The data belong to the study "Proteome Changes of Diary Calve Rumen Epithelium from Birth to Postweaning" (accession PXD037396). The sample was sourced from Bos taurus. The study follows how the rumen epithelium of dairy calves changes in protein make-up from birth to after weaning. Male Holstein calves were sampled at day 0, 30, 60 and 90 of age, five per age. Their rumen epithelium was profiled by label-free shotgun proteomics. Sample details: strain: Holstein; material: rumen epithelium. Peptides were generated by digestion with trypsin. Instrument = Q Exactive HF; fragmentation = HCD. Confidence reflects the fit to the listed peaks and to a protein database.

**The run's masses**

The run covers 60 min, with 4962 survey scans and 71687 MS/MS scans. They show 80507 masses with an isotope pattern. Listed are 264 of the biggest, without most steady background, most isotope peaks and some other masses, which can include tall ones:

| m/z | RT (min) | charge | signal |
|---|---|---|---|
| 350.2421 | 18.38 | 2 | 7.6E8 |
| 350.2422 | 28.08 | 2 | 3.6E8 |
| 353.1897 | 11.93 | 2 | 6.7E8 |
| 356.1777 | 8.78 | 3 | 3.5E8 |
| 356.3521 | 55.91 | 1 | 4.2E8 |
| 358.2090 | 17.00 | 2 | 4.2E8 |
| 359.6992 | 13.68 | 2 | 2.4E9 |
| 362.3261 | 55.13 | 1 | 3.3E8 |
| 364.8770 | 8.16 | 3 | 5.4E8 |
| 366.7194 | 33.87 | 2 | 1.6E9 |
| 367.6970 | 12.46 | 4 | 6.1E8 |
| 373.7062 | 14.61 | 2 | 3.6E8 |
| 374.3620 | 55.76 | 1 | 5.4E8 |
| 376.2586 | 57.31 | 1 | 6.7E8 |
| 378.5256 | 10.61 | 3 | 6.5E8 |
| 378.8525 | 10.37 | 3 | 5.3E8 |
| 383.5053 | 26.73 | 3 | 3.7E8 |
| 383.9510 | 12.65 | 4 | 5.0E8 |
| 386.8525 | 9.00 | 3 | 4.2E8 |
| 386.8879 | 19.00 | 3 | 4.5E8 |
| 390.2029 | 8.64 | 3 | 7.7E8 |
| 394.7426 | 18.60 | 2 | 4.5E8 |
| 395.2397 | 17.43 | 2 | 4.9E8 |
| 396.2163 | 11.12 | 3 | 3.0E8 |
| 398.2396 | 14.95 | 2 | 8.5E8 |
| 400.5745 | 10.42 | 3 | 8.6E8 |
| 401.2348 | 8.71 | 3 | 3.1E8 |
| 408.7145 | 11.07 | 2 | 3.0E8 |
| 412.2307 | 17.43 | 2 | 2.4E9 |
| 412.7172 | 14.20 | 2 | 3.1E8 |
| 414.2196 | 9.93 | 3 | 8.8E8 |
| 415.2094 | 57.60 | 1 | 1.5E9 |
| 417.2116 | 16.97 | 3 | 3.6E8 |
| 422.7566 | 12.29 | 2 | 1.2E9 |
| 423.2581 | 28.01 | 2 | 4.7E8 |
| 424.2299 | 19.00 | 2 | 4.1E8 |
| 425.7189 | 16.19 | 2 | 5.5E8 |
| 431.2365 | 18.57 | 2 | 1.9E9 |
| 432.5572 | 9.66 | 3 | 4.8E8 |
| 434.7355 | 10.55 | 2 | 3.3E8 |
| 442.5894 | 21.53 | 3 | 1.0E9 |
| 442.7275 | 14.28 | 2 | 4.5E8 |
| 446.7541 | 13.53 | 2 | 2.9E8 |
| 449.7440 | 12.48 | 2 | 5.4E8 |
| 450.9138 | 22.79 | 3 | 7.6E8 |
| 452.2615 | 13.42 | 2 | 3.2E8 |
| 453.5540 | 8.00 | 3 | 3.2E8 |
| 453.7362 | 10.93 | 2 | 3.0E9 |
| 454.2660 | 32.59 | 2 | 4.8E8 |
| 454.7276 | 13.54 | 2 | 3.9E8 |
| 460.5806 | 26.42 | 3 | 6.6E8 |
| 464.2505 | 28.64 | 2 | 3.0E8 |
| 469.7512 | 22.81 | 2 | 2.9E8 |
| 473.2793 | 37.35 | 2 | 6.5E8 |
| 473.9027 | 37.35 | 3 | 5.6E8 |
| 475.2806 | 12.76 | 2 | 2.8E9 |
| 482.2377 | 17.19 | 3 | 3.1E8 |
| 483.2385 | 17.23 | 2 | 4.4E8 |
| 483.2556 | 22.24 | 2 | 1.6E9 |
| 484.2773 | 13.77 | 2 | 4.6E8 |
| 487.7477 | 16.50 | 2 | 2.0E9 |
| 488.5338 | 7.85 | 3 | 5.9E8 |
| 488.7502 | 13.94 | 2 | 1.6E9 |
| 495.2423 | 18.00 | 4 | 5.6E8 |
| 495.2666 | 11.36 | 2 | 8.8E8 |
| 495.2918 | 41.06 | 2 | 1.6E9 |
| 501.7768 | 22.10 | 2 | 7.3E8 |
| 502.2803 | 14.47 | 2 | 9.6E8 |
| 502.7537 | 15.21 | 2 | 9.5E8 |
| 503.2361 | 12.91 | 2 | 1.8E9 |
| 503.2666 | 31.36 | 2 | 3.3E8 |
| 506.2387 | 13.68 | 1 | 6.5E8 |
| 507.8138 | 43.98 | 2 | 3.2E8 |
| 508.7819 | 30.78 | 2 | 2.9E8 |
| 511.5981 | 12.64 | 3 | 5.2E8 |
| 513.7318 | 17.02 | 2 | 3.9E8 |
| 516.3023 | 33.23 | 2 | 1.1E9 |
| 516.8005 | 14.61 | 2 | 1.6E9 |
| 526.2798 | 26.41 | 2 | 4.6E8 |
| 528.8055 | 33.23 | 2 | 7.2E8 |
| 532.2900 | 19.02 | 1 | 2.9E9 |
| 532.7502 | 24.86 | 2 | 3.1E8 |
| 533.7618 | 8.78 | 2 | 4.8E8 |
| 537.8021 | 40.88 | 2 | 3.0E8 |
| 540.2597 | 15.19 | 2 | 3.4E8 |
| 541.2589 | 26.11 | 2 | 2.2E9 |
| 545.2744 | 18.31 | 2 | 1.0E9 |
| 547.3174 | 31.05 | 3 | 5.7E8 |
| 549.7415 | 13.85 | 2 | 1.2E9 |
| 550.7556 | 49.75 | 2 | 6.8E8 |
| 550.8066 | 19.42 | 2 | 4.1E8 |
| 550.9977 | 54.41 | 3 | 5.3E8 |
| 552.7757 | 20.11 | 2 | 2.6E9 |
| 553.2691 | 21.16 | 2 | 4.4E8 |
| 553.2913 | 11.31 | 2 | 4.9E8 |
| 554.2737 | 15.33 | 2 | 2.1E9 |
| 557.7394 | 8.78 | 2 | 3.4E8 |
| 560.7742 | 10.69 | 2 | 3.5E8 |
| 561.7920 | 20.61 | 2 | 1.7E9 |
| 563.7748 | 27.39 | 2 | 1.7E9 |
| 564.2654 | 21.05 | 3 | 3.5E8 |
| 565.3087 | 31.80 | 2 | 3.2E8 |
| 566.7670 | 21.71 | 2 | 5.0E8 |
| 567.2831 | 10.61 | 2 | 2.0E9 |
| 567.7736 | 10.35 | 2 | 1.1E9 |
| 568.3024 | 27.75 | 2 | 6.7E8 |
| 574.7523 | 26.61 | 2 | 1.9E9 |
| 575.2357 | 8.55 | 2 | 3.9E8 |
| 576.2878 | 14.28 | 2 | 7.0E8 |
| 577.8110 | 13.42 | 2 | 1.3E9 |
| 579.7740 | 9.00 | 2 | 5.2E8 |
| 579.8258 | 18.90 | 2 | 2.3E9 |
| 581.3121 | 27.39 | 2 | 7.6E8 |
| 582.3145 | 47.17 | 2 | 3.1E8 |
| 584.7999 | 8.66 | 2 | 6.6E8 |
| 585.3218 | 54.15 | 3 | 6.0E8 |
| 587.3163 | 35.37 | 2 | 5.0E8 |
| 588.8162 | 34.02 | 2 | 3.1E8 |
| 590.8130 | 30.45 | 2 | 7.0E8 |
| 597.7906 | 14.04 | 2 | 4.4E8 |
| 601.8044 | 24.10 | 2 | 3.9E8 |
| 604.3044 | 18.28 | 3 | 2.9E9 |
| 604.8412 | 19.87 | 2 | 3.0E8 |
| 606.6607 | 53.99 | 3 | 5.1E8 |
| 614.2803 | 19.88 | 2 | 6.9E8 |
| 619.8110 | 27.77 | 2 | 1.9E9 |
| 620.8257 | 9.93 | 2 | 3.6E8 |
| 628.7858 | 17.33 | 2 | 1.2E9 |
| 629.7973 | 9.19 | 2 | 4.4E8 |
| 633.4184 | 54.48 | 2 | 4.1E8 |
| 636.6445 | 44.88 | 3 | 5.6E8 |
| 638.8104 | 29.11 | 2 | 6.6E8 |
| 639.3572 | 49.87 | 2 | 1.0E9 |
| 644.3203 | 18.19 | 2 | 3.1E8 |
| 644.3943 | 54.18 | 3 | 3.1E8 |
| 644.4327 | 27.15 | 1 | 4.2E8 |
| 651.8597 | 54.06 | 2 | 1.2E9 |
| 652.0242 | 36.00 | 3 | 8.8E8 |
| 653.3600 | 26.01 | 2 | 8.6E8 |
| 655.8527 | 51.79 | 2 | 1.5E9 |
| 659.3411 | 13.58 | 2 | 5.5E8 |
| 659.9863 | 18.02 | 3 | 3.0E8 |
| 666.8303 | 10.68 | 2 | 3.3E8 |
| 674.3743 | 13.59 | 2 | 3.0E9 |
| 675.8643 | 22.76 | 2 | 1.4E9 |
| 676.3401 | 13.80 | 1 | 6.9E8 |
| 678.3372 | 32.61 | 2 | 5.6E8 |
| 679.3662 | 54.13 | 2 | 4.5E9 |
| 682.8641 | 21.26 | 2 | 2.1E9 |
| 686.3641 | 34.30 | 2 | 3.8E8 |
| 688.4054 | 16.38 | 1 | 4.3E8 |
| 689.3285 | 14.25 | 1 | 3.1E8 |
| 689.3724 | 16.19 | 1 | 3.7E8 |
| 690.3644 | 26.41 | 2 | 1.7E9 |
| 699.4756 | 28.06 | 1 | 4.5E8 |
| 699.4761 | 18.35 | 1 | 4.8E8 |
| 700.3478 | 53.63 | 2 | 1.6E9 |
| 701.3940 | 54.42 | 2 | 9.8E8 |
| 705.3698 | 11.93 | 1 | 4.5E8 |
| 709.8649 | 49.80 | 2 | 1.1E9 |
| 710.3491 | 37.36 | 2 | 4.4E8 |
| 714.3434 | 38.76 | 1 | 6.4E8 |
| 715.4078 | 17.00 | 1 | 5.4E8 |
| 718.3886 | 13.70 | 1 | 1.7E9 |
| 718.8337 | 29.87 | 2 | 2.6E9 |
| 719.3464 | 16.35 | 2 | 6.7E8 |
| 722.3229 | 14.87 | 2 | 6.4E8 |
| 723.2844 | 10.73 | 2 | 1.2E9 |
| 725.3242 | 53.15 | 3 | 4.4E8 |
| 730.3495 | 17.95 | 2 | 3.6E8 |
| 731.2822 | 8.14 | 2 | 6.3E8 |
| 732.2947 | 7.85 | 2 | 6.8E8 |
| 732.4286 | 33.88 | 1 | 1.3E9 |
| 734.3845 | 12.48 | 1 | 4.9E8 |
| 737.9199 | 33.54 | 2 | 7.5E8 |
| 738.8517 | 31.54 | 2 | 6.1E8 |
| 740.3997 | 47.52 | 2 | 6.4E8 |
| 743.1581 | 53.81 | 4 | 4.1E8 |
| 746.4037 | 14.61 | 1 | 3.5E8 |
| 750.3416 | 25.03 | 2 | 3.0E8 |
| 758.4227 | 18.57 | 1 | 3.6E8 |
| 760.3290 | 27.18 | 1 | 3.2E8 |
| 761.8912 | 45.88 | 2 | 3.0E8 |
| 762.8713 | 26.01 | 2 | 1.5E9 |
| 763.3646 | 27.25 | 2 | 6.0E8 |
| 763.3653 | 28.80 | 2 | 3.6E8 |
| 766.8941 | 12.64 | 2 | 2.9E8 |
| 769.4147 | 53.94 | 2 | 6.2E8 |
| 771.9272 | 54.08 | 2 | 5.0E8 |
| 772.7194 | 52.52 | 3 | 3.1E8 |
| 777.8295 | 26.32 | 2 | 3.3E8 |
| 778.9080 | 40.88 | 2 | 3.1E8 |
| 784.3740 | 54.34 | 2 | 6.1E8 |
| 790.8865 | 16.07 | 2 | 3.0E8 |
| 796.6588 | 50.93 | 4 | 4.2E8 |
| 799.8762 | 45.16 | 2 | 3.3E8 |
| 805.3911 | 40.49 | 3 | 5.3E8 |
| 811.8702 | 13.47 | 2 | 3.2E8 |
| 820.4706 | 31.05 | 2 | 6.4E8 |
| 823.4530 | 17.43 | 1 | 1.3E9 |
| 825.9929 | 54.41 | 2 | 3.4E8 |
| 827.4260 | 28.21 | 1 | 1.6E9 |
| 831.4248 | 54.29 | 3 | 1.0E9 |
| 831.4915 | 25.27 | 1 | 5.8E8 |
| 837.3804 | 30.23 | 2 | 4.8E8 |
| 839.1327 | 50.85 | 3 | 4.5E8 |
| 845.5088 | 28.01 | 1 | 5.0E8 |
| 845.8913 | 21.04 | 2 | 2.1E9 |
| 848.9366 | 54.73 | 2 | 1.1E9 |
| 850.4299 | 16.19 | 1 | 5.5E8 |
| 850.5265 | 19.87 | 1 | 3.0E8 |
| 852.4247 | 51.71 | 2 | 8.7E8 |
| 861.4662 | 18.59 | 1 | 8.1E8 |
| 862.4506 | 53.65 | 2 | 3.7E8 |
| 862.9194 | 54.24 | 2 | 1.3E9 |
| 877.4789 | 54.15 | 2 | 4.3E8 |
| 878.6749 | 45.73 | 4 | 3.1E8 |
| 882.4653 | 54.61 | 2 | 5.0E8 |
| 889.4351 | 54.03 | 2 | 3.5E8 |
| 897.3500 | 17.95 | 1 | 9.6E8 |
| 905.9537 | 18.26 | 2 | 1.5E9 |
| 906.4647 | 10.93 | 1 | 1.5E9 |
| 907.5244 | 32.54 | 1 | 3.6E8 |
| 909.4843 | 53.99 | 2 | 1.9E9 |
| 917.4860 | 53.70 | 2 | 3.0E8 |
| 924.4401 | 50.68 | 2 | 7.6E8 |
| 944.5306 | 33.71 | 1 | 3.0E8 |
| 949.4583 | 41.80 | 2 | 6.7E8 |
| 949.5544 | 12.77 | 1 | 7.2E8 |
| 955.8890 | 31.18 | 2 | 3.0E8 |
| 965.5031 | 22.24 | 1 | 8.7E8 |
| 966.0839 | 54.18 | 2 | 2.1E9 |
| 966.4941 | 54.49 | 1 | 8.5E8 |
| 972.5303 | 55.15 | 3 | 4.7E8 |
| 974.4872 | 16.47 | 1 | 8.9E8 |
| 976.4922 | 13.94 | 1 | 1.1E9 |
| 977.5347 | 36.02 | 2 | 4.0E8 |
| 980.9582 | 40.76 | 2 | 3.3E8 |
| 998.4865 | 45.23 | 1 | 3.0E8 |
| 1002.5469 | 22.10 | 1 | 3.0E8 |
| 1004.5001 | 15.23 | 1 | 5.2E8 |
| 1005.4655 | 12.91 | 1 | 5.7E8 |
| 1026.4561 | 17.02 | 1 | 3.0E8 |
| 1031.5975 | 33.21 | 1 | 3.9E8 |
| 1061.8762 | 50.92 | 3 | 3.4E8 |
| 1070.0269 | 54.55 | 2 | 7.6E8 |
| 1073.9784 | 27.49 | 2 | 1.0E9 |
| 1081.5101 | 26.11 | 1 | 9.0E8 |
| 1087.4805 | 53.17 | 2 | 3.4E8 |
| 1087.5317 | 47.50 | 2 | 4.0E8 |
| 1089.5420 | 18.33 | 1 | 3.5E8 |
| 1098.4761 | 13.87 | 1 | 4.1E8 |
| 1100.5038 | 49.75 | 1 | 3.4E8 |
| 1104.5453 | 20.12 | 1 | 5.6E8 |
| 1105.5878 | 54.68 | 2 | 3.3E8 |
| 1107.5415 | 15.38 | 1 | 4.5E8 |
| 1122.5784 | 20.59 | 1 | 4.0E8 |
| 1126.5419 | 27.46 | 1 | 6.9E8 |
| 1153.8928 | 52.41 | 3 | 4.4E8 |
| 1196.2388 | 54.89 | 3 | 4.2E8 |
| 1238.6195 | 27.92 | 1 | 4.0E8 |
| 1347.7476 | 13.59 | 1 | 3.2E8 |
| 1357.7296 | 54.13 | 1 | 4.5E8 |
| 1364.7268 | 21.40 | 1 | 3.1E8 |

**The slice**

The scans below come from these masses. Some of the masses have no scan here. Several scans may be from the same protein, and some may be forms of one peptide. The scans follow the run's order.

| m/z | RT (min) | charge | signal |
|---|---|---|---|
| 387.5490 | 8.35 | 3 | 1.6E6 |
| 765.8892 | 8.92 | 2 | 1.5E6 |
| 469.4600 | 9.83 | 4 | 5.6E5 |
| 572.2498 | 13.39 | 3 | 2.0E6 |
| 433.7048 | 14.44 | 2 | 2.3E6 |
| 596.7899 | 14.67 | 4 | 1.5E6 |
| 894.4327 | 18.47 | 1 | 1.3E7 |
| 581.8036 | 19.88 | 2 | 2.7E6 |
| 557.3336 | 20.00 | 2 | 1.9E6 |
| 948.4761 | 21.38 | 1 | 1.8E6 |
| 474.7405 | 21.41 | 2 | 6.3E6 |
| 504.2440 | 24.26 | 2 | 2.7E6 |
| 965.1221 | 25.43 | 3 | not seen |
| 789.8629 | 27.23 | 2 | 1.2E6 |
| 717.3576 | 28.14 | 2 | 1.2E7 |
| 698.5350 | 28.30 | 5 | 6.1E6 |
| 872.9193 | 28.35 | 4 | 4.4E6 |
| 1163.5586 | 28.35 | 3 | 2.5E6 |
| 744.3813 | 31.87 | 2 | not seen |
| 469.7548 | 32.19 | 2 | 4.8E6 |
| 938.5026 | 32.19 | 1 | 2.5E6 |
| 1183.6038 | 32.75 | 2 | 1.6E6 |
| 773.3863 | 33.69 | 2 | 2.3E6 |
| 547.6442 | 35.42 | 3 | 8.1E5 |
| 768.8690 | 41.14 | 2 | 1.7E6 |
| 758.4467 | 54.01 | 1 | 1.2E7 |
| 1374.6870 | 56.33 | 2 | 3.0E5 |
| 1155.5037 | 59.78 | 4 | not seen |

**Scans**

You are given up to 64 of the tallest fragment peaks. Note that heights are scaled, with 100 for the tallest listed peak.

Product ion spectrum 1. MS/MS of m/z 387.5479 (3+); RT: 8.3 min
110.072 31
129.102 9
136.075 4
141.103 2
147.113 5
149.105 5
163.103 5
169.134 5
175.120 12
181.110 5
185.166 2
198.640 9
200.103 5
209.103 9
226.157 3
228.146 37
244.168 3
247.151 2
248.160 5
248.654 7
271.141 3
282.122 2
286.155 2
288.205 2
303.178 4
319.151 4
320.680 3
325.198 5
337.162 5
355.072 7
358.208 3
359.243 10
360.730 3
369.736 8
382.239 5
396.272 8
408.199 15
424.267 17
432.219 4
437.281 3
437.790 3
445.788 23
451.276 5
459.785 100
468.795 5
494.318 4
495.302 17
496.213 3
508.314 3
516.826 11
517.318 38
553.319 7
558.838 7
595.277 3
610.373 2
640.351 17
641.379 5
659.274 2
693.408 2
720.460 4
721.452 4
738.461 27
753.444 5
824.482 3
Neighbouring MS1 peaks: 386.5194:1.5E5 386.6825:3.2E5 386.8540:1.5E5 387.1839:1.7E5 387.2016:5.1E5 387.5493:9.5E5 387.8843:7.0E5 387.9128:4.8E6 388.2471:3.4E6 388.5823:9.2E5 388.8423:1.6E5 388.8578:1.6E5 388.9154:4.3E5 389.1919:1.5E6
Sequences that fit:
#1 HAQAISGHALR (prob. 99%)
Protein: Protein deacetylase HDAC6 (HDAC6, A0A3Q1MFK1)
Fragment annotation: y1 at 175.120 | y2 at 288.205 | y3 at 359.243 | y4^2+ at 248.654 | y5 at 553.319 | y6 at 640.351 | y6^2+ at 320.680 | y7 at 753.444 | y8 at 824.482 | b2 at 209.103 | b3 at 337.162 | b4 at 408.199 | b3-18 at 319.151 | a2 at 181.110 | int. AQA at 271.141 | int. SGH at 282.122 | immonium H at 110.072

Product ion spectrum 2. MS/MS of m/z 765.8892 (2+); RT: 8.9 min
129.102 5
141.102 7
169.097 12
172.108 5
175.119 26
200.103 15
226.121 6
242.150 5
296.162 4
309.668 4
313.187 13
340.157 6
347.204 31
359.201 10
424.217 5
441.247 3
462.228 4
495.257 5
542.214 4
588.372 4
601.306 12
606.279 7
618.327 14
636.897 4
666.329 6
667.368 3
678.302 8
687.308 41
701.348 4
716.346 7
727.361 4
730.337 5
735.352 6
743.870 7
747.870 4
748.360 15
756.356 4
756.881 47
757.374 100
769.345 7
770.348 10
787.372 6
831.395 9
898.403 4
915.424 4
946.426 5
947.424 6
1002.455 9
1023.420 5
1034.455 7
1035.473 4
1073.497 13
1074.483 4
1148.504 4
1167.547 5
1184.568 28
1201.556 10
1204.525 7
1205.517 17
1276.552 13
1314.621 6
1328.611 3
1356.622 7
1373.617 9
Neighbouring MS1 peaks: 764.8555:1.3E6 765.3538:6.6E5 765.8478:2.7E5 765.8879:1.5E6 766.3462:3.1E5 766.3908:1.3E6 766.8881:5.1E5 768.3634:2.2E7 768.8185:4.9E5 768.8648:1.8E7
Sequences that fit:
#1 QALQASQADRDTAR (prob. 99%)
Protein: Cingulin (CGN, F1MYN2)
Fragment annotation: y1 at 175.119 | y3 at 347.204 | y4 at 462.228 | y5 at 618.327 | y12^2+ at 666.329 | b2 at 200.103 | b3 at 313.187 | b4 at 441.247 | b11 at 1184.568 | y5-17 at 601.306 | y7-17 at 787.372 | y8-17 at 915.424 | y9-17 at 1002.455 | y10-17 at 1073.497 | y11-17 at 1201.556 | b3-17 at 296.162 | b4-17 at 424.217 | b5-17 at 495.257 | b11-17 at 1167.547 | a2 at 172.108 | p-18^2+ at 756.881 | p-17^2+ at 757.374 | int. LQ at 242.150
Further peaks fit a co-eluting peptide: GVPAGNSDTEGGQPSR (2+, m/z 764.86): y3 at 359.201 | y8 at 831.395 | y9 at 946.426 | y12 at 1204.525

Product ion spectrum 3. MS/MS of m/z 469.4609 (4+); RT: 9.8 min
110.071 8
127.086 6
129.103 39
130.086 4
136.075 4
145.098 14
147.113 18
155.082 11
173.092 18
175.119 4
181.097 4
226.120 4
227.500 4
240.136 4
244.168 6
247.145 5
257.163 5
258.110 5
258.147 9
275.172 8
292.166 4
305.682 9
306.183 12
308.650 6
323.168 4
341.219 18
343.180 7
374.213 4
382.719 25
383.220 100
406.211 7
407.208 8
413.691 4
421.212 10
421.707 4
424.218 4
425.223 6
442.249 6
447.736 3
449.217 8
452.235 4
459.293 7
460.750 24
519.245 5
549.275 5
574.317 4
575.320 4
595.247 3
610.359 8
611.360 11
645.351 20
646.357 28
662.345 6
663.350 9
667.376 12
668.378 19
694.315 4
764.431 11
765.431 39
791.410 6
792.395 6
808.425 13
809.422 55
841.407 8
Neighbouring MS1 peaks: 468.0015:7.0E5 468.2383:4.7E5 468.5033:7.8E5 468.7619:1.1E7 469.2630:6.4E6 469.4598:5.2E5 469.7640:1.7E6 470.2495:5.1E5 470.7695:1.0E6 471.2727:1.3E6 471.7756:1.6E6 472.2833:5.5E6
Sequences that fit:
#1 HSQTDKEPM(ox)C(cam)PVGMNK (prob. 60%)
#2 GM(ox)C(cam)DPDGEHARRAMQK (prob. 10%)
The fragments do not clearly separate these candidates.
Protein: Collagen type IV alpha 2 chain (COL4A2, F1N7Q7), if the peptide is right
Fragment annotation for the first candidate: y1 at 147.113 | y4 at 449.217 | y6 at 645.351 | y6^2+ at 323.168 | b7^2+ at 413.691 | y1-18 at 129.103 | y1-17 at 130.086 | immonium H at 110.071

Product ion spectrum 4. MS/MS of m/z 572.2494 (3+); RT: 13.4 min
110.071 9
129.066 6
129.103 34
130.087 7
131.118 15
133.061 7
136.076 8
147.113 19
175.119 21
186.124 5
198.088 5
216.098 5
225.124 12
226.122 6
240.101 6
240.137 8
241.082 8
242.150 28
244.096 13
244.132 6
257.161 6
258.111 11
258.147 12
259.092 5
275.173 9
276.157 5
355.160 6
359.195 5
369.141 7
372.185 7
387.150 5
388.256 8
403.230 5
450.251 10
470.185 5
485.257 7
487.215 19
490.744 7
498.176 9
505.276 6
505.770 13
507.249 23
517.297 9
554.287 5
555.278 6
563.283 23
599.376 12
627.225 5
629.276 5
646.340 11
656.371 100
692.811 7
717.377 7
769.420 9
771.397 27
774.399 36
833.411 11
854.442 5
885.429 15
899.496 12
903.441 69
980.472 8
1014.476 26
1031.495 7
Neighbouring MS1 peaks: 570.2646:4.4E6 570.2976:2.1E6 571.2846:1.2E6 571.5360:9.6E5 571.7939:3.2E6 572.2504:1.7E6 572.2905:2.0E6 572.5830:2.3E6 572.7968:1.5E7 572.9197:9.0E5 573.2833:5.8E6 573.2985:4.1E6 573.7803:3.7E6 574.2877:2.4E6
Sequences that fit: no confident match

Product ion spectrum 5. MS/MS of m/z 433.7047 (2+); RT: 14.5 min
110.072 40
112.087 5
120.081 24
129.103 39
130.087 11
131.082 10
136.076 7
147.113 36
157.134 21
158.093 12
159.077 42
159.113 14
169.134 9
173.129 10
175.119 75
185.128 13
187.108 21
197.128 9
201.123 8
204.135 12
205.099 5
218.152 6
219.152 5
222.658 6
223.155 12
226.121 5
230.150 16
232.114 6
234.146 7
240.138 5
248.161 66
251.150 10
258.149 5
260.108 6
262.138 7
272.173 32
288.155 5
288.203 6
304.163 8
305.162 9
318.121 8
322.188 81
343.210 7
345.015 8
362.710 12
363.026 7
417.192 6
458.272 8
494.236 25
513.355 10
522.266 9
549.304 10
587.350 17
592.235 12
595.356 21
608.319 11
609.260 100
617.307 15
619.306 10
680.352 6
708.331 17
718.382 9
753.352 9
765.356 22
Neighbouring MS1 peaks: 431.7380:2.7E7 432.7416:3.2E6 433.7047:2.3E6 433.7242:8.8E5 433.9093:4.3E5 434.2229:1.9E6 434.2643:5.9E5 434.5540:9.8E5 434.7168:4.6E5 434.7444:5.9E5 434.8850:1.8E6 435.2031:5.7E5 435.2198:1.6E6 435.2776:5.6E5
Sequences that fit:
#1 TGVN(deam)GDFR (prob. 99%)
Protein: Ribosyldihydronicotinamide dehydrogenase [quinone] (NQO2, Q3SZT2)
Fragment annotation: y1 at 175.119 | y2 at 322.188 | y4 at 494.236 | y5 at 609.260 | y6 at 708.331 | y7 at 765.356 | b2 at 159.077 | b3 at 258.149 | y1-17 at 158.093 | y2-17 at 305.162 | y5-17 at 592.235 | b3-18 at 240.138 | a2 at 131.082 | a3 at 230.150 | immonium R-17 at 112.087 | immonium F at 120.081

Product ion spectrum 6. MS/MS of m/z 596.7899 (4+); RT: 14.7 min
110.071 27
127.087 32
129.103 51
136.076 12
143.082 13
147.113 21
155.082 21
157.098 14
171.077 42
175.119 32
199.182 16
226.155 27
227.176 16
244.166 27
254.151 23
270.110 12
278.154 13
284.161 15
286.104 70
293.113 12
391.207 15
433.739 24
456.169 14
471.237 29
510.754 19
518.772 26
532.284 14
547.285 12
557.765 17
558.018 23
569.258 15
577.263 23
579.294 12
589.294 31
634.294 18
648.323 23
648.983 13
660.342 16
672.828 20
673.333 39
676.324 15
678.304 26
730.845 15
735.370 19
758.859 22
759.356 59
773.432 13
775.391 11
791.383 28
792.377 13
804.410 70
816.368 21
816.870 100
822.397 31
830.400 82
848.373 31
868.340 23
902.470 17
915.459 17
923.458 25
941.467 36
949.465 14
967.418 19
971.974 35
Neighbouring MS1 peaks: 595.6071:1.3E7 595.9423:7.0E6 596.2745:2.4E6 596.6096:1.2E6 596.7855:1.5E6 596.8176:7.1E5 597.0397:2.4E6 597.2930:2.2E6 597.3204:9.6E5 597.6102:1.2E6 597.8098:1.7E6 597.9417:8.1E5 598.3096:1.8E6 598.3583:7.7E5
Sequences that fit:
#1 GVP(ox)GDP(ox)GLP(ox)GRP(ox)GTTIGDEDEKR (prob. 35%)
Protein: Collagen type IV alpha 2 chain (COL4A2, F1N7Q7), if the peptide is right
Fragment annotation: y1 at 175.119 | y4 at 547.285 | y5 at 676.324 | y7 at 848.373 | y15^2+ at 830.400 | y17^2+ at 915.459 | y18^2+ at 971.974 | y18^3+ at 648.323 | y21^4+ at 557.765 | b2 at 157.098 | a2 at 129.103 | y21^4+ M+1 at 558.018

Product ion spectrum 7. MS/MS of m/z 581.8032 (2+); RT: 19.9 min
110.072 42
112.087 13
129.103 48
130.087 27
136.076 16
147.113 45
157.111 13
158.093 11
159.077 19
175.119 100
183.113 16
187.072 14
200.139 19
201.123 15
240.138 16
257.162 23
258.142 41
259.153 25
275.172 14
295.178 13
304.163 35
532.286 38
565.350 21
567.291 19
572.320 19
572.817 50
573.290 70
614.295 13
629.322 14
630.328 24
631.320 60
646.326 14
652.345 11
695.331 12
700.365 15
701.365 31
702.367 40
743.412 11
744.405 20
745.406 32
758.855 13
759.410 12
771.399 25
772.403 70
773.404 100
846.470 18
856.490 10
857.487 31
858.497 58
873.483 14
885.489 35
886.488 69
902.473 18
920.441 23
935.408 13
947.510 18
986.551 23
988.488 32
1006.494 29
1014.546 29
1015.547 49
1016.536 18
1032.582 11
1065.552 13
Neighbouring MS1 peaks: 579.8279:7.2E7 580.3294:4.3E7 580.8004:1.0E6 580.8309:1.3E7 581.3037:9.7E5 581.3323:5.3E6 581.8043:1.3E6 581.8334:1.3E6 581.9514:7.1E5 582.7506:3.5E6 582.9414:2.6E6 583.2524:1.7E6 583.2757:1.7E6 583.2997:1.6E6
Sequences that fit:
#1 RFIDNLNDR (prob. 98%)
Protein: Collagen alpha-1(VI) chain (COL6A1, E1BI98)
Fragment annotation: y1 at 175.119 | y5 at 631.320 | y8 at 1006.494 | b4 at 532.286 | b5 at 646.326 | b6 at 759.410 | b8 at 988.488 | y1-17 at 158.093 | y5-17 at 614.295 | p-17^2+ at 573.290 | immonium R-17 at 112.087

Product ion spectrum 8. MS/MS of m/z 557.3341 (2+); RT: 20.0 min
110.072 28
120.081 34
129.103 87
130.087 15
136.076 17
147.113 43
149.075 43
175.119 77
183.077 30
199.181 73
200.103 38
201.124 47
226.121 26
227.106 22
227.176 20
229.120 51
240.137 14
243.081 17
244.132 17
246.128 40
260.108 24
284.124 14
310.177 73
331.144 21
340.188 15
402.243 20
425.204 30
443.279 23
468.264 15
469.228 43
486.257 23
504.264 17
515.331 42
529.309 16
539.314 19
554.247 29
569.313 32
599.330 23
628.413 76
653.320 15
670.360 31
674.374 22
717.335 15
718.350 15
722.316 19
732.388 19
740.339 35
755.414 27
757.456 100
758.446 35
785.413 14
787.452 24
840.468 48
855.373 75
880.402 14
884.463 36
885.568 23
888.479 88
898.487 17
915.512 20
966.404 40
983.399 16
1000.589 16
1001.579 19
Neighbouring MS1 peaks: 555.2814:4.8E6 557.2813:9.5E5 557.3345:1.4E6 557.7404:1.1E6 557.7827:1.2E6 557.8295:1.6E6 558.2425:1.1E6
Sequences that fit:
#1 LDKELLVQR (prob. 99%)
Protein: Cingulin (CGN, F1MYN2)
Fragment annotation: y1 at 175.119 | y3 at 402.243 | y4 at 515.331 | y5 at 628.413 | y6 at 757.456 | y7 at 885.568 | y7^2+ at 443.279 | y8 at 1000.589 | b2 at 229.120 | b4 at 486.257 | b5 at 599.330 | b3-17 at 340.188 | b4-17 at 469.228 | a2 at 201.124

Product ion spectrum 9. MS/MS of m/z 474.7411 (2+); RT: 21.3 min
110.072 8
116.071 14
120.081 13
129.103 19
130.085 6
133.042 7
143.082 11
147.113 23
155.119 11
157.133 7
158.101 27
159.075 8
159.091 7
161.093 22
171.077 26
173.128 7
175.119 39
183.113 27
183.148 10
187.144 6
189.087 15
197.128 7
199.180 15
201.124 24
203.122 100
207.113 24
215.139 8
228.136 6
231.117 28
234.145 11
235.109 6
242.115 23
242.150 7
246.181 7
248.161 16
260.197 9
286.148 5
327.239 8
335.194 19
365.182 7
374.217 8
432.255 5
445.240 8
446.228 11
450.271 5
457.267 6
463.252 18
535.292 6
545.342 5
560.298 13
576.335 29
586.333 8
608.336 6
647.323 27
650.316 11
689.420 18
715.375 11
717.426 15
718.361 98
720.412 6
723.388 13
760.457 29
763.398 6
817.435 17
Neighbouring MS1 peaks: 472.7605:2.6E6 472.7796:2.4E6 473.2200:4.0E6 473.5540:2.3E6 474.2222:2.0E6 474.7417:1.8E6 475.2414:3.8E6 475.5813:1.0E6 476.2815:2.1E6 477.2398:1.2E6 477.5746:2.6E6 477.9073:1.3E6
Sequences that fit:
#1 MVASWAQR (prob. 99%)
Protein: Ribosyldihydronicotinamide dehydrogenase [quinone] (NQO2, Q3SZT2)
Fragment annotation: y1 at 175.119 | y3 at 374.217 | y4 at 560.298 | y5 at 647.323 | y6 at 718.361 | y7 at 817.435 | b2 at 231.117 | y2-17 at 286.148 | a2 at 203.122 | immonium W at 159.091

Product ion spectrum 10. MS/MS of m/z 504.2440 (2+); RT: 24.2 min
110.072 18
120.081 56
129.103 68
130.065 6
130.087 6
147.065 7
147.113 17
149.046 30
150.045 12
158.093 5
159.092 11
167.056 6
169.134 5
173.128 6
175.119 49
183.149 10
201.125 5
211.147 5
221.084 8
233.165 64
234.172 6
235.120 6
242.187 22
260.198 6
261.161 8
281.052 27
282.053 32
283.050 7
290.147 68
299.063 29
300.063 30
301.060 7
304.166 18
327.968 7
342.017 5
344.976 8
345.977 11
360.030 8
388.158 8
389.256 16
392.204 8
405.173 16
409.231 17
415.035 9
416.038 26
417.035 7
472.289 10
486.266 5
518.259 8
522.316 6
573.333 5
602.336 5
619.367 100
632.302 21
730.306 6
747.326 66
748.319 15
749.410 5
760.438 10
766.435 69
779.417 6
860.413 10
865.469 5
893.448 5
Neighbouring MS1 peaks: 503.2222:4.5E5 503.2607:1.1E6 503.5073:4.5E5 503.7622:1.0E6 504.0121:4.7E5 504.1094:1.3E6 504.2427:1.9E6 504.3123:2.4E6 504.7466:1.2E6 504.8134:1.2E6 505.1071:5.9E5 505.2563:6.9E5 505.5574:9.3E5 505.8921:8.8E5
Sequences that fit:
#1 FIDNLN(deam)DR (prob. 99%)
Protein: Collagen alpha-1(VI) chain (COL6A1, E1BI98)
Fragment annotation: y1 at 175.119 | y2 at 290.147 | y3 at 405.173 | y4 at 518.259 | y5 at 632.302 | y6 at 747.326 | y7 at 860.413 | b2 at 261.161 | y1-17 at 158.093 | y6-17 at 730.306 | a2 at 233.165 | immonium F at 120.081

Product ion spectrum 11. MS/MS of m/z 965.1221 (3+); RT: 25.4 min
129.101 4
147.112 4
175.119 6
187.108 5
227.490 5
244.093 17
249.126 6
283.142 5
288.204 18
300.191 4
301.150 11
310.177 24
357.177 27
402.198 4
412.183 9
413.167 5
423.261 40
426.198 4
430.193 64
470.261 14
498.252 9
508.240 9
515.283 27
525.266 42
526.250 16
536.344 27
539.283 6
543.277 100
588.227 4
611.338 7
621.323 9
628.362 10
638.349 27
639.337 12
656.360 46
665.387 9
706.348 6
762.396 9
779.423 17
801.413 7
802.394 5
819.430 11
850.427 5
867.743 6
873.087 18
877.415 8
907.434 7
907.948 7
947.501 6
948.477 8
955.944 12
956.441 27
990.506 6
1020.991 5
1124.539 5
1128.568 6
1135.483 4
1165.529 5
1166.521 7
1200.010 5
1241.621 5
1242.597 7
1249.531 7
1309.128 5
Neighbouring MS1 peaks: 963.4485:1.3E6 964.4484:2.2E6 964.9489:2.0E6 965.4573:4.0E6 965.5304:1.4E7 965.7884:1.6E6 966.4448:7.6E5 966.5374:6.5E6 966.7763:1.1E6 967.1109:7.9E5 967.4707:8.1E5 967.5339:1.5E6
Sequences that fit:
#1 FEPGQSHAGVVQYSHNQMQEHVDLR (prob. 60%)
Protein: Collagen alpha-1(VI) chain (COL6A1, E1BI98), if the peptide is right
Fragment annotation: y1 at 175.119 | y2 at 288.204 | y19^2+ at 1124.539 | y23^2+ at 1309.128 | y23^3+ at 873.087 | a2 at 249.126
Further peaks fit a co-eluting peptide: DNKDDVNHLDLNVC(cam)TR (2+, m/z 964.46): b5 at 588.227 | y6 at 762.396 | y7 at 877.415 | y8 at 990.506

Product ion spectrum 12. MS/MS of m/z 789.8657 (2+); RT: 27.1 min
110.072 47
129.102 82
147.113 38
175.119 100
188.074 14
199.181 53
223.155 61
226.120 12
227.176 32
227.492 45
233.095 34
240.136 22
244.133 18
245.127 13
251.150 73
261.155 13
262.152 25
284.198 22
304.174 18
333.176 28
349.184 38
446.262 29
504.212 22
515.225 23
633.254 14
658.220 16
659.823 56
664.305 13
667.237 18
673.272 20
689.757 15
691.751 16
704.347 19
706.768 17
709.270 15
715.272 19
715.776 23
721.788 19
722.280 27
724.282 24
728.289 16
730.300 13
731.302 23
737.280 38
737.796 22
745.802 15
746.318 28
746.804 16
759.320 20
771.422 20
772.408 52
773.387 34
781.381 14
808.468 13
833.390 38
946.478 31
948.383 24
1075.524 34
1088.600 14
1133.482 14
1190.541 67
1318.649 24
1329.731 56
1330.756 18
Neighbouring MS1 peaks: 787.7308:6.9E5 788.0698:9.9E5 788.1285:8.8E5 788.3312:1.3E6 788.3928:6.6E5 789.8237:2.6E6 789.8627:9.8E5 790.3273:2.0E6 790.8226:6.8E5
Sequences that fit:
#1 MEKDELEEELGEK (prob. 99%)
Protein: Cingulin (CGN, F1MYN2)
Fragment annotation: y1 at 147.113 | y3 at 333.176 | y4 at 446.262 | y6 at 704.347 | y7 at 833.390 | y8 at 946.478 | y9 at 1075.524 | y10 at 1190.541 | y11 at 1318.649 | y11^2+ at 659.823 | b4 at 504.212 | b5 at 633.254 | b9 at 1133.482 | y1-18 at 129.102 | a2 at 233.095

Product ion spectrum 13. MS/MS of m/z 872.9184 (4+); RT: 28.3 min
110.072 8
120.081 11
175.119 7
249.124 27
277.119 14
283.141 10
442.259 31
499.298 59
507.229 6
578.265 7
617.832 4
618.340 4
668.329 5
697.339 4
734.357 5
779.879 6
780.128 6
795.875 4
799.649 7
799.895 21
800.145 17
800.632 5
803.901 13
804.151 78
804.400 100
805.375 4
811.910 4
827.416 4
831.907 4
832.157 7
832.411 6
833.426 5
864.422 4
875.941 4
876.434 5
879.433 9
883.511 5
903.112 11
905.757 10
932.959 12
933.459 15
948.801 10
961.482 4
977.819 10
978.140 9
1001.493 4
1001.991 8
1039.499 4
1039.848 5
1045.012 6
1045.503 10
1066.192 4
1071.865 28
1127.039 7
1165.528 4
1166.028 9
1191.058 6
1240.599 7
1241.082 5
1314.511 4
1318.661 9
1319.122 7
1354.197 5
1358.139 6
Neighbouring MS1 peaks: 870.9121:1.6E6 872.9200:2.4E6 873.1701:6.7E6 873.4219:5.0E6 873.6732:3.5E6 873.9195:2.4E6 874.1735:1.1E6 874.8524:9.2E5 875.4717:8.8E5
Sequences that fit:
#1 FEPGQSHAGVVQYSHNQMQEHVDLRDPNIR (prob. 90%)
Protein: Collagen alpha-1(VI) chain (COL6A1, E1BI98)
Fragment annotation: y1 at 175.119 | y4 at 499.298 | y7 at 883.511 | y7^2+ at 442.259 | y10^2+ at 617.832 | y13^2+ at 811.910 | y14^2+ at 875.941 | y15^2+ at 932.959 | y16^2+ at 1001.493 | y17^2+ at 1045.012 | b2 at 277.119 | a2 at 249.124 | int. PGQ at 283.141 | int. PGQSH at 507.229 | int. PGQSHA at 578.265 | immonium H at 110.072 | immonium F at 120.081 | y15^2+ M+1 at 933.459 | y16^2+ M+1 at 1001.991

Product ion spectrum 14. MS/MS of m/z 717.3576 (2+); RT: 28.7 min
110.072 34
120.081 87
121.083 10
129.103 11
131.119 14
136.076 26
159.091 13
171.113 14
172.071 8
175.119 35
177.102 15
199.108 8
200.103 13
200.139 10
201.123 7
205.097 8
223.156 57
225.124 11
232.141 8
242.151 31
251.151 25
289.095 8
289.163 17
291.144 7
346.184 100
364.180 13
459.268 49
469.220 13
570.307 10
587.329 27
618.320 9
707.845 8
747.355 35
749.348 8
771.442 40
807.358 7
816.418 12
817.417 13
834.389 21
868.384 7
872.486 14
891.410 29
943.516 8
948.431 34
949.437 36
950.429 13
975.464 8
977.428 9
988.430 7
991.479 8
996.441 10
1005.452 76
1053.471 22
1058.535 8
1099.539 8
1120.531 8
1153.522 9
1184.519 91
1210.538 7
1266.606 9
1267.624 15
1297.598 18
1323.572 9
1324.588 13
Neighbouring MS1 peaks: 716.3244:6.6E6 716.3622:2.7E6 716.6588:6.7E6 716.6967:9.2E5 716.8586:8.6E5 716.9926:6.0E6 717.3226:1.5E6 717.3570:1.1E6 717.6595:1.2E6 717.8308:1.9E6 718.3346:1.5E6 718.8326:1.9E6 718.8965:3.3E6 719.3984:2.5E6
Sequences that fit:
#1 AQLEALKEEMDR via the M+1 peak (prob. 40%)
Protein: Unconventional myosin-Vb (MYO5B, A0A3Q1MKF2), if the peptide is right
Fragment annotation: y1 at 175.119 | y6 at 807.358 | y8 at 991.479 | y9 at 1120.531 | b2 at 200.103 | p-18^2+ at 707.845

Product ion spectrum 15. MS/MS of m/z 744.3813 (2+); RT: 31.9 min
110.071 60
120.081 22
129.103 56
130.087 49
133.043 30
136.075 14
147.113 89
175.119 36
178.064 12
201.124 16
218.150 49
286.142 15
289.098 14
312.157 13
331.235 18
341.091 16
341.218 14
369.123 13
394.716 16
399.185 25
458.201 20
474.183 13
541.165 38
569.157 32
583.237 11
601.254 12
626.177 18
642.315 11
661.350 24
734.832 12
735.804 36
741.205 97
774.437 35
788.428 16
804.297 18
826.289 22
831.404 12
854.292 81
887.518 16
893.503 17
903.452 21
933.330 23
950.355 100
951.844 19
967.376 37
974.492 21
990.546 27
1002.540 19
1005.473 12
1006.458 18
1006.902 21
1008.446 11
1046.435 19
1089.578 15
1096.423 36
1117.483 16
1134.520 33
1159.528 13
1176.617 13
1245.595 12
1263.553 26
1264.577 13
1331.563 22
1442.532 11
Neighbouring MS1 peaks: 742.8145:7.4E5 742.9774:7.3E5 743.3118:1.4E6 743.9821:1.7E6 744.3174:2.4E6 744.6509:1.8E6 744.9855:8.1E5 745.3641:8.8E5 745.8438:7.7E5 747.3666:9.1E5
Sequences that fit:
#1 (pyro)-QSLSSDIIEEQKK (prob. 99%)
Protein: Ribosyldihydronicotinamide dehydrogenase [quinone] (NQO2, Q3SZT2)
Fragment annotation: y1 at 147.113 | y5 at 661.350 | y6 at 774.437 | y7 at 887.518 | y8 at 1002.540 | y9 at 1089.578 | y10 at 1176.617 | b3 at 312.157 | b4 at 399.185 | b6 at 601.254 | y1-18 at 129.103 | y1-17 at 130.087 | b6-18 at 583.237

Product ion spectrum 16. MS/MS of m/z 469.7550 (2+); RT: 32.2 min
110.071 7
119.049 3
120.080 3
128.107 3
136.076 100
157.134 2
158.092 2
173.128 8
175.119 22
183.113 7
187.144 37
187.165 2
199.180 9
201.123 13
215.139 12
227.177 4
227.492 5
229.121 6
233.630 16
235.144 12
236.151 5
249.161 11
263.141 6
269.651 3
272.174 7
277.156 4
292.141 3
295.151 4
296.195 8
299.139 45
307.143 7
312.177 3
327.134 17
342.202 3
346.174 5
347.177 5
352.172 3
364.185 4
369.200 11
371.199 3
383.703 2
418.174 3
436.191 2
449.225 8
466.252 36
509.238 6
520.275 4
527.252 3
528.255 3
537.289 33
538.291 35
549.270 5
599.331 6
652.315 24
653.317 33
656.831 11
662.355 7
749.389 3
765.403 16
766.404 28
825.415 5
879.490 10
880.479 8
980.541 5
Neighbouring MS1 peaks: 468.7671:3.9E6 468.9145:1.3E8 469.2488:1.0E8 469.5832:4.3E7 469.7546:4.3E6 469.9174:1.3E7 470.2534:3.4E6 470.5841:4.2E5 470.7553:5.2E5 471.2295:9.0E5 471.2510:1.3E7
Sequences that fit:
#1 IYLLEC(cam)K (prob. 98%)
Protein: Plasminogen (PLG, P06868)
Fragment annotation: y2 at 307.143 | y3 at 436.191 | y4 at 549.270 | y5 at 662.355 | y6 at 825.415 | b2 at 277.156 | y3-18 at 418.174 | a2 at 249.161 | immonium Y at 136.076
Further peaks fit a co-eluting peptide: YYVTIIDAPGHR (3+, m/z 468.91): y1 at 175.119 | y2 at 312.177 | b2 at 327.134 | y3 at 369.200 | y4 at 466.252 | b4 at 527.252 | y5 at 537.289 | y6 at 652.315 | y7 at 765.403

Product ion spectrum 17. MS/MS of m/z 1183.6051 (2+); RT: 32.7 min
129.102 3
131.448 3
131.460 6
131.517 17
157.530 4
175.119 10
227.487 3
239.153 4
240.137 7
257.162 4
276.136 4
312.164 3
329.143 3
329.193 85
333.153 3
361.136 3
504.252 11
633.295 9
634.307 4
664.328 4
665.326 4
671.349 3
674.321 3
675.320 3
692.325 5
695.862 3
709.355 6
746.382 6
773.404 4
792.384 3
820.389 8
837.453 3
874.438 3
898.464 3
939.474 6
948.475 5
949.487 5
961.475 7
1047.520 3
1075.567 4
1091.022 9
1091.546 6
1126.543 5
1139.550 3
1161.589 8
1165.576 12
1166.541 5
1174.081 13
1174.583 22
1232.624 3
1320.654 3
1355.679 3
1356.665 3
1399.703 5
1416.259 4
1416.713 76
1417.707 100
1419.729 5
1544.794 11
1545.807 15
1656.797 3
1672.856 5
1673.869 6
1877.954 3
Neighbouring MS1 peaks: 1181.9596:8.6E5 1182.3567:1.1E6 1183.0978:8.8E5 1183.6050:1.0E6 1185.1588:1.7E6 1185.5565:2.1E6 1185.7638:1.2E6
Sequences that fit:
#1 LASSEGFQKPSASLSQLESQNR via the M+2 peak (prob. 75%)
#2 LASSEGFQ(deam)KPSASLSQLESQNR via the M+1 peak (prob. 20%)
The 1 Da shift has two readings: isotope or deamidation.
Protein: Cingulin (CGN, F1MYN2)
Fragment annotation for the first candidate: y1 at 175.119 | y4 at 504.252 | y5 at 633.295 | y6 at 746.382 | y7 at 874.438 | y8 at 961.475 | y10 at 1161.589 | y11 at 1232.624 | y13 at 1416.713 | y14 at 1544.794 | y15 at 1672.856 | b7 at 692.325 | b8 at 820.389 | b9 at 948.475 | y13-17 at 1399.703 | b7-18 at 674.321 | a7 at 664.328 | a8 at 792.384 | p-17^2+ at 1174.081 | int. GFQ at 333.153 | int. SSEG at 361.136 | a7 M+1 at 665.326 | b7-18 M+1 at 675.320 | b9 M+1 at 949.487 | p-17^2+ M+1 at 1174.583 | y13 M+1 at 1417.707 | y14 M+1 at 1545.807 | y15 M+1 at 1673.869

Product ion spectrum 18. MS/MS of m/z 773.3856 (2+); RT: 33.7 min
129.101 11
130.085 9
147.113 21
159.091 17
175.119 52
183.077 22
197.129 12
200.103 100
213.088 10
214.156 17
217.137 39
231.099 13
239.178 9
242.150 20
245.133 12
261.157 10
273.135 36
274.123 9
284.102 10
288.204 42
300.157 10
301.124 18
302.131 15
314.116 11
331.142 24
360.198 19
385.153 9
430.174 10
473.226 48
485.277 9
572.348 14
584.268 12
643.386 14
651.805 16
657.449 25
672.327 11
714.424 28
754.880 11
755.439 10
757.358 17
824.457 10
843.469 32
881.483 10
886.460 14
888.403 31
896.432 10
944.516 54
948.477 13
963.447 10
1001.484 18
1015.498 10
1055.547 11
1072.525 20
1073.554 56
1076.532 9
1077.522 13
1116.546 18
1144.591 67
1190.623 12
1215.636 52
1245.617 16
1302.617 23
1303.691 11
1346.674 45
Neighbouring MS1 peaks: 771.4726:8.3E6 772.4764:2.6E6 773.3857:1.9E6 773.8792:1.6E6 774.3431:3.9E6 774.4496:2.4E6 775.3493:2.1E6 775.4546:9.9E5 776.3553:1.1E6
Sequences that fit:
#1 AQMAAETEAAVLGQR (prob. 99%)
Protein: Cingulin (CGN, F1MYN2)
Fragment annotation: y1 at 175.119 | y3 at 360.198 | y5 at 572.348 | y6 at 643.386 | y7 at 714.424 | y8 at 843.469 | y9 at 944.516 | y10 at 1073.554 | y11 at 1144.591 | y12 at 1215.636 | y13 at 1346.674 | b2 at 200.103 | b3 at 331.142 | y10-18 at 1055.547 | b2-17 at 183.077 | b3-17 at 314.116 | b4-17 at 385.153 | int. ET-18 at 213.088 | int. ET at 231.099 | int. AAV at 242.150 | int. MAA at 274.123

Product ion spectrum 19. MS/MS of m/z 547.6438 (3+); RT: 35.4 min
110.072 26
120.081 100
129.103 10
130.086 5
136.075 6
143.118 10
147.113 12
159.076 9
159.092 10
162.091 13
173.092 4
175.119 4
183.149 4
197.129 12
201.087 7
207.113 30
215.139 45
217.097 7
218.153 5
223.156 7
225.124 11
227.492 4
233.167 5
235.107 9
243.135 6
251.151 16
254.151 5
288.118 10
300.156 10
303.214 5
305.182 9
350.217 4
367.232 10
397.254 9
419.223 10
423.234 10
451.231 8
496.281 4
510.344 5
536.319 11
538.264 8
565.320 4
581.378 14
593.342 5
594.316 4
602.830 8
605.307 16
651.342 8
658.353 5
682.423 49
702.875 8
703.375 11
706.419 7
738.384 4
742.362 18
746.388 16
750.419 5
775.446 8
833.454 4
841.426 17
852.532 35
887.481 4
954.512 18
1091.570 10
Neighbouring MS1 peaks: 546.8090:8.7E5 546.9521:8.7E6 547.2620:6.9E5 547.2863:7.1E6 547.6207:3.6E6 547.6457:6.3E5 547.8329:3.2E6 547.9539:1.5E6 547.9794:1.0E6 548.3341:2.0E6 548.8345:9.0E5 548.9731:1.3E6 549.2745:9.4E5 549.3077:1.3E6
Sequences that fit: no confident match
Several fragments fit a peptide of similar m/z: FSAELHLVHWNSAK (3+, m/z 546.95): y1 at 147.113 | b2 at 235.107 | y3 at 305.182 | y4 at 419.223 | y5 at 605.307 | y6 at 742.362 | y7 at 841.426 | y8 at 954.512 | y9 at 1091.570

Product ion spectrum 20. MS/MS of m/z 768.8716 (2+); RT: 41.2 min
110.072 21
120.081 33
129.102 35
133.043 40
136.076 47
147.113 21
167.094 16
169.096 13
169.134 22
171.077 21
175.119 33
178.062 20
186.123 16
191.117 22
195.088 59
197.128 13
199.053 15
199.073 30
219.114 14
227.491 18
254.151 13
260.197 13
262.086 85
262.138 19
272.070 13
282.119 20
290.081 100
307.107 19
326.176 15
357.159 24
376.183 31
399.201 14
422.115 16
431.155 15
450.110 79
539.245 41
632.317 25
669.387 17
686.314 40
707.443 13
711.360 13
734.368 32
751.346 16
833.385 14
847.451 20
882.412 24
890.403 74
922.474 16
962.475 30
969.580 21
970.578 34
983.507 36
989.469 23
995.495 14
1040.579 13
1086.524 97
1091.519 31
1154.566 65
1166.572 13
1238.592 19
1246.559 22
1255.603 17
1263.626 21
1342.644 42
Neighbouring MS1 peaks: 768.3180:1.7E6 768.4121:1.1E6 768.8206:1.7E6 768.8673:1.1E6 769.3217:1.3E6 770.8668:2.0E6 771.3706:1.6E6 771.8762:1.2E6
Sequences that fit:
#1 GHSTPLC(cam)DSFIFR (prob. 90%)
Protein: long-chain-fatty-acid--CoA ligase (ACSL3, F1MEX9)
Fragment annotation: y1 at 175.119 | y9 at 1154.566 | y10 at 1255.603 | y11 at 1342.644 | b2 at 195.088 | b3 at 282.119 | y10-17 at 1238.592 | a2 at 167.094 | immonium H at 110.072 | immonium F at 120.081 | immonium C(cam) at 133.043
Further peaks fit a co-eluting peptide: C(cam)EC(cam)PVGFFYNDK (2+, m/z 768.32): y1 at 147.113 | y2 at 262.138 | b2 at 290.081 | y3 at 376.183 | b3 at 450.110 | y4 at 539.245 | y5 at 686.314 | y6 at 833.385 | y7 at 890.403 | y8 at 989.469 | y9 at 1086.524 | y10 at 1246.559

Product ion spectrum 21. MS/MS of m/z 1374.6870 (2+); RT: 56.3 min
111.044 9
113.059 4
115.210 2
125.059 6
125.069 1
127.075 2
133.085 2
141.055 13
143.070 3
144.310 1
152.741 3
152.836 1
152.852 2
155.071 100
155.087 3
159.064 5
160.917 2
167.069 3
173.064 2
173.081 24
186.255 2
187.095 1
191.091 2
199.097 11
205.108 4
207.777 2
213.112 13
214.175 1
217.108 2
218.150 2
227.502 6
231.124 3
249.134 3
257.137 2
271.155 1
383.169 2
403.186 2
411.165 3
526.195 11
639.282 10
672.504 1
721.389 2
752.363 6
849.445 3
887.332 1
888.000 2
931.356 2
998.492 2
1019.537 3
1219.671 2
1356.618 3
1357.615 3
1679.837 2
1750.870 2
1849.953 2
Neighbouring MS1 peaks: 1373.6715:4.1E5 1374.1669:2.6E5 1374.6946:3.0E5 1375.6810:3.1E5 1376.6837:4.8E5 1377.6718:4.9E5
Sequences that fit:
#1 C(pyrocam)GPIDILFVLDSSESIGLQNFEIAK (prob. 35%)
Protein: Collagen alpha-1(VI) chain (COL6A1, E1BI98), if the peptide is right
Fragment annotation: y2 at 218.150 | y6 at 721.389 | y7 at 849.445 | y9 at 1019.537 | y11 at 1219.671 | y16 at 1750.870 | y17 at 1849.953 | b4 at 411.165 | b5 at 526.195 | b6 at 639.282 | b7 at 752.363 | b9 at 998.492

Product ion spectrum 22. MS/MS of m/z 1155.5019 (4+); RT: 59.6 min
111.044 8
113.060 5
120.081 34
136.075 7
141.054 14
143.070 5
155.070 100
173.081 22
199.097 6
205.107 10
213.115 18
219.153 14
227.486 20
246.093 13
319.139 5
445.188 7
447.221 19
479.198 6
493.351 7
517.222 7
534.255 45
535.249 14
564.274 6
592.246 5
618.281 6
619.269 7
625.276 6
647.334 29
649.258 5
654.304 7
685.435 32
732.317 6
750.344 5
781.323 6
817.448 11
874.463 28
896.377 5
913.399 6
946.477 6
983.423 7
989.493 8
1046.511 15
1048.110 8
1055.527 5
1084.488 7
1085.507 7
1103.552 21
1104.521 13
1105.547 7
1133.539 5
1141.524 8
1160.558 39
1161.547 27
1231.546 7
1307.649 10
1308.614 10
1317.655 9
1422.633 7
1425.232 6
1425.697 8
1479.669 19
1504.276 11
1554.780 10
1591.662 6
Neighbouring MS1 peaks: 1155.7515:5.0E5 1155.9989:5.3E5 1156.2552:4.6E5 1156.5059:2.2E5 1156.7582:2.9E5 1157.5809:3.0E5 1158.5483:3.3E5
Sequences that fit: unassigned

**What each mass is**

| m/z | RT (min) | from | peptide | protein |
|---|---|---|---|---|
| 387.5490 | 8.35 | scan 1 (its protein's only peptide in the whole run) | HAQAISGHALR | HDAC6 (rests on one peptide) |
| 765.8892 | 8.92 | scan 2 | QALQASQADRDTAR | CGN |
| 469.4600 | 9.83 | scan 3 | HSQTDKEPM(ox)C(cam)PVGMNK (uncertain) | COL4A2, if the peptide is right |
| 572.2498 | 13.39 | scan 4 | unknown | - |
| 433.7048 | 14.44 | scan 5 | TGVN(deam)GDFR | NQO2 |
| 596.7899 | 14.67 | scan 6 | GVP(ox)GDP(ox)GLP(ox)GRP(ox)GTTIGDEDEKR (only a guess) | COL4A2, if the peptide is right |
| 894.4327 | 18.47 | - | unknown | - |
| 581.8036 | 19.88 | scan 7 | RFIDNLNDR | COL6A1 |
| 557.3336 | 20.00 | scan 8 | LDKELLVQR | CGN |
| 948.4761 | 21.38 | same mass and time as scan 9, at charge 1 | MVASWAQR | NQO2 |
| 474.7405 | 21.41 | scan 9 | MVASWAQR | NQO2 |
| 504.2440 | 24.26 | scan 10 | FIDNLN(deam)DR | COL6A1 |
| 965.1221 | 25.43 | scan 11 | FEPGQSHAGVVQYSHNQMQEHVDLR (uncertain) | COL6A1, if the peptide is right |
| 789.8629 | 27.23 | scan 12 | MEKDELEEELGEK | CGN |
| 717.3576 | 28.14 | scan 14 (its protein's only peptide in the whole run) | AQLEALKEEMDR via the M+1 peak (only a guess) | MYO5B, if the peptide is right (rests on one peptide) |
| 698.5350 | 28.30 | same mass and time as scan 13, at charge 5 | FEPGQSHAGVVQYSHNQMQEHVDLRDPNIR | COL6A1 |
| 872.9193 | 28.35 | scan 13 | FEPGQSHAGVVQYSHNQMQEHVDLRDPNIR | COL6A1 |
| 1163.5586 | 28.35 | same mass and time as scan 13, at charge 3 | FEPGQSHAGVVQYSHNQMQEHVDLRDPNIR | COL6A1 |
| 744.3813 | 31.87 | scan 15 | (pyro)-QSLSSDIIEEQKK | NQO2 |
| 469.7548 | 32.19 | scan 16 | IYLLEC(cam)K | PLG |
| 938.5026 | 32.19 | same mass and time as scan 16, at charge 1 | IYLLEC(cam)K | PLG |
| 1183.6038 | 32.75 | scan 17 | LASSEGFQKPSASLSQLESQNR via the M+2 peak (uncertain) | CGN |
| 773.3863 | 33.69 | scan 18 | AQMAAETEAAVLGQR | CGN |
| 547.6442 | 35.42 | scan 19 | unknown | - |
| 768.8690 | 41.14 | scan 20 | GHSTPLC(cam)DSFIFR | ACSL3 |
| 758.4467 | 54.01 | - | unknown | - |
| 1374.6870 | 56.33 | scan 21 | C(pyrocam)GPIDILFVLDSSESIGLQNFEIAK (only a guess) | COL6A1, if the peptide is right |
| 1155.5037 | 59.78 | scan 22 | unknown | - |

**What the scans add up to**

- Scans 2, 8, 12, 17 and 18: 5 peptides of Cingulin (CGN, F1MYN2). These scans cover residues 603-615, 709-723, 926-948 and 1040-1061 of its 1209 residues.
- Scans 5, 9 and 15: 3 peptides of Ribosyldihydronicotinamide dehydrogenase [quinone] (NQO2, Q3SZT2). These scans cover residues 79-91, 159-166 and 204-211 of its 231 residues.
- Scans 7, 10 and 13: 3 peptides of Collagen alpha-1(VI) chain (COL6A1, E1BI98). These scans cover residues 68-76 and 653-682 of its 1027 residues. Scans 11 and 21 may belong here too.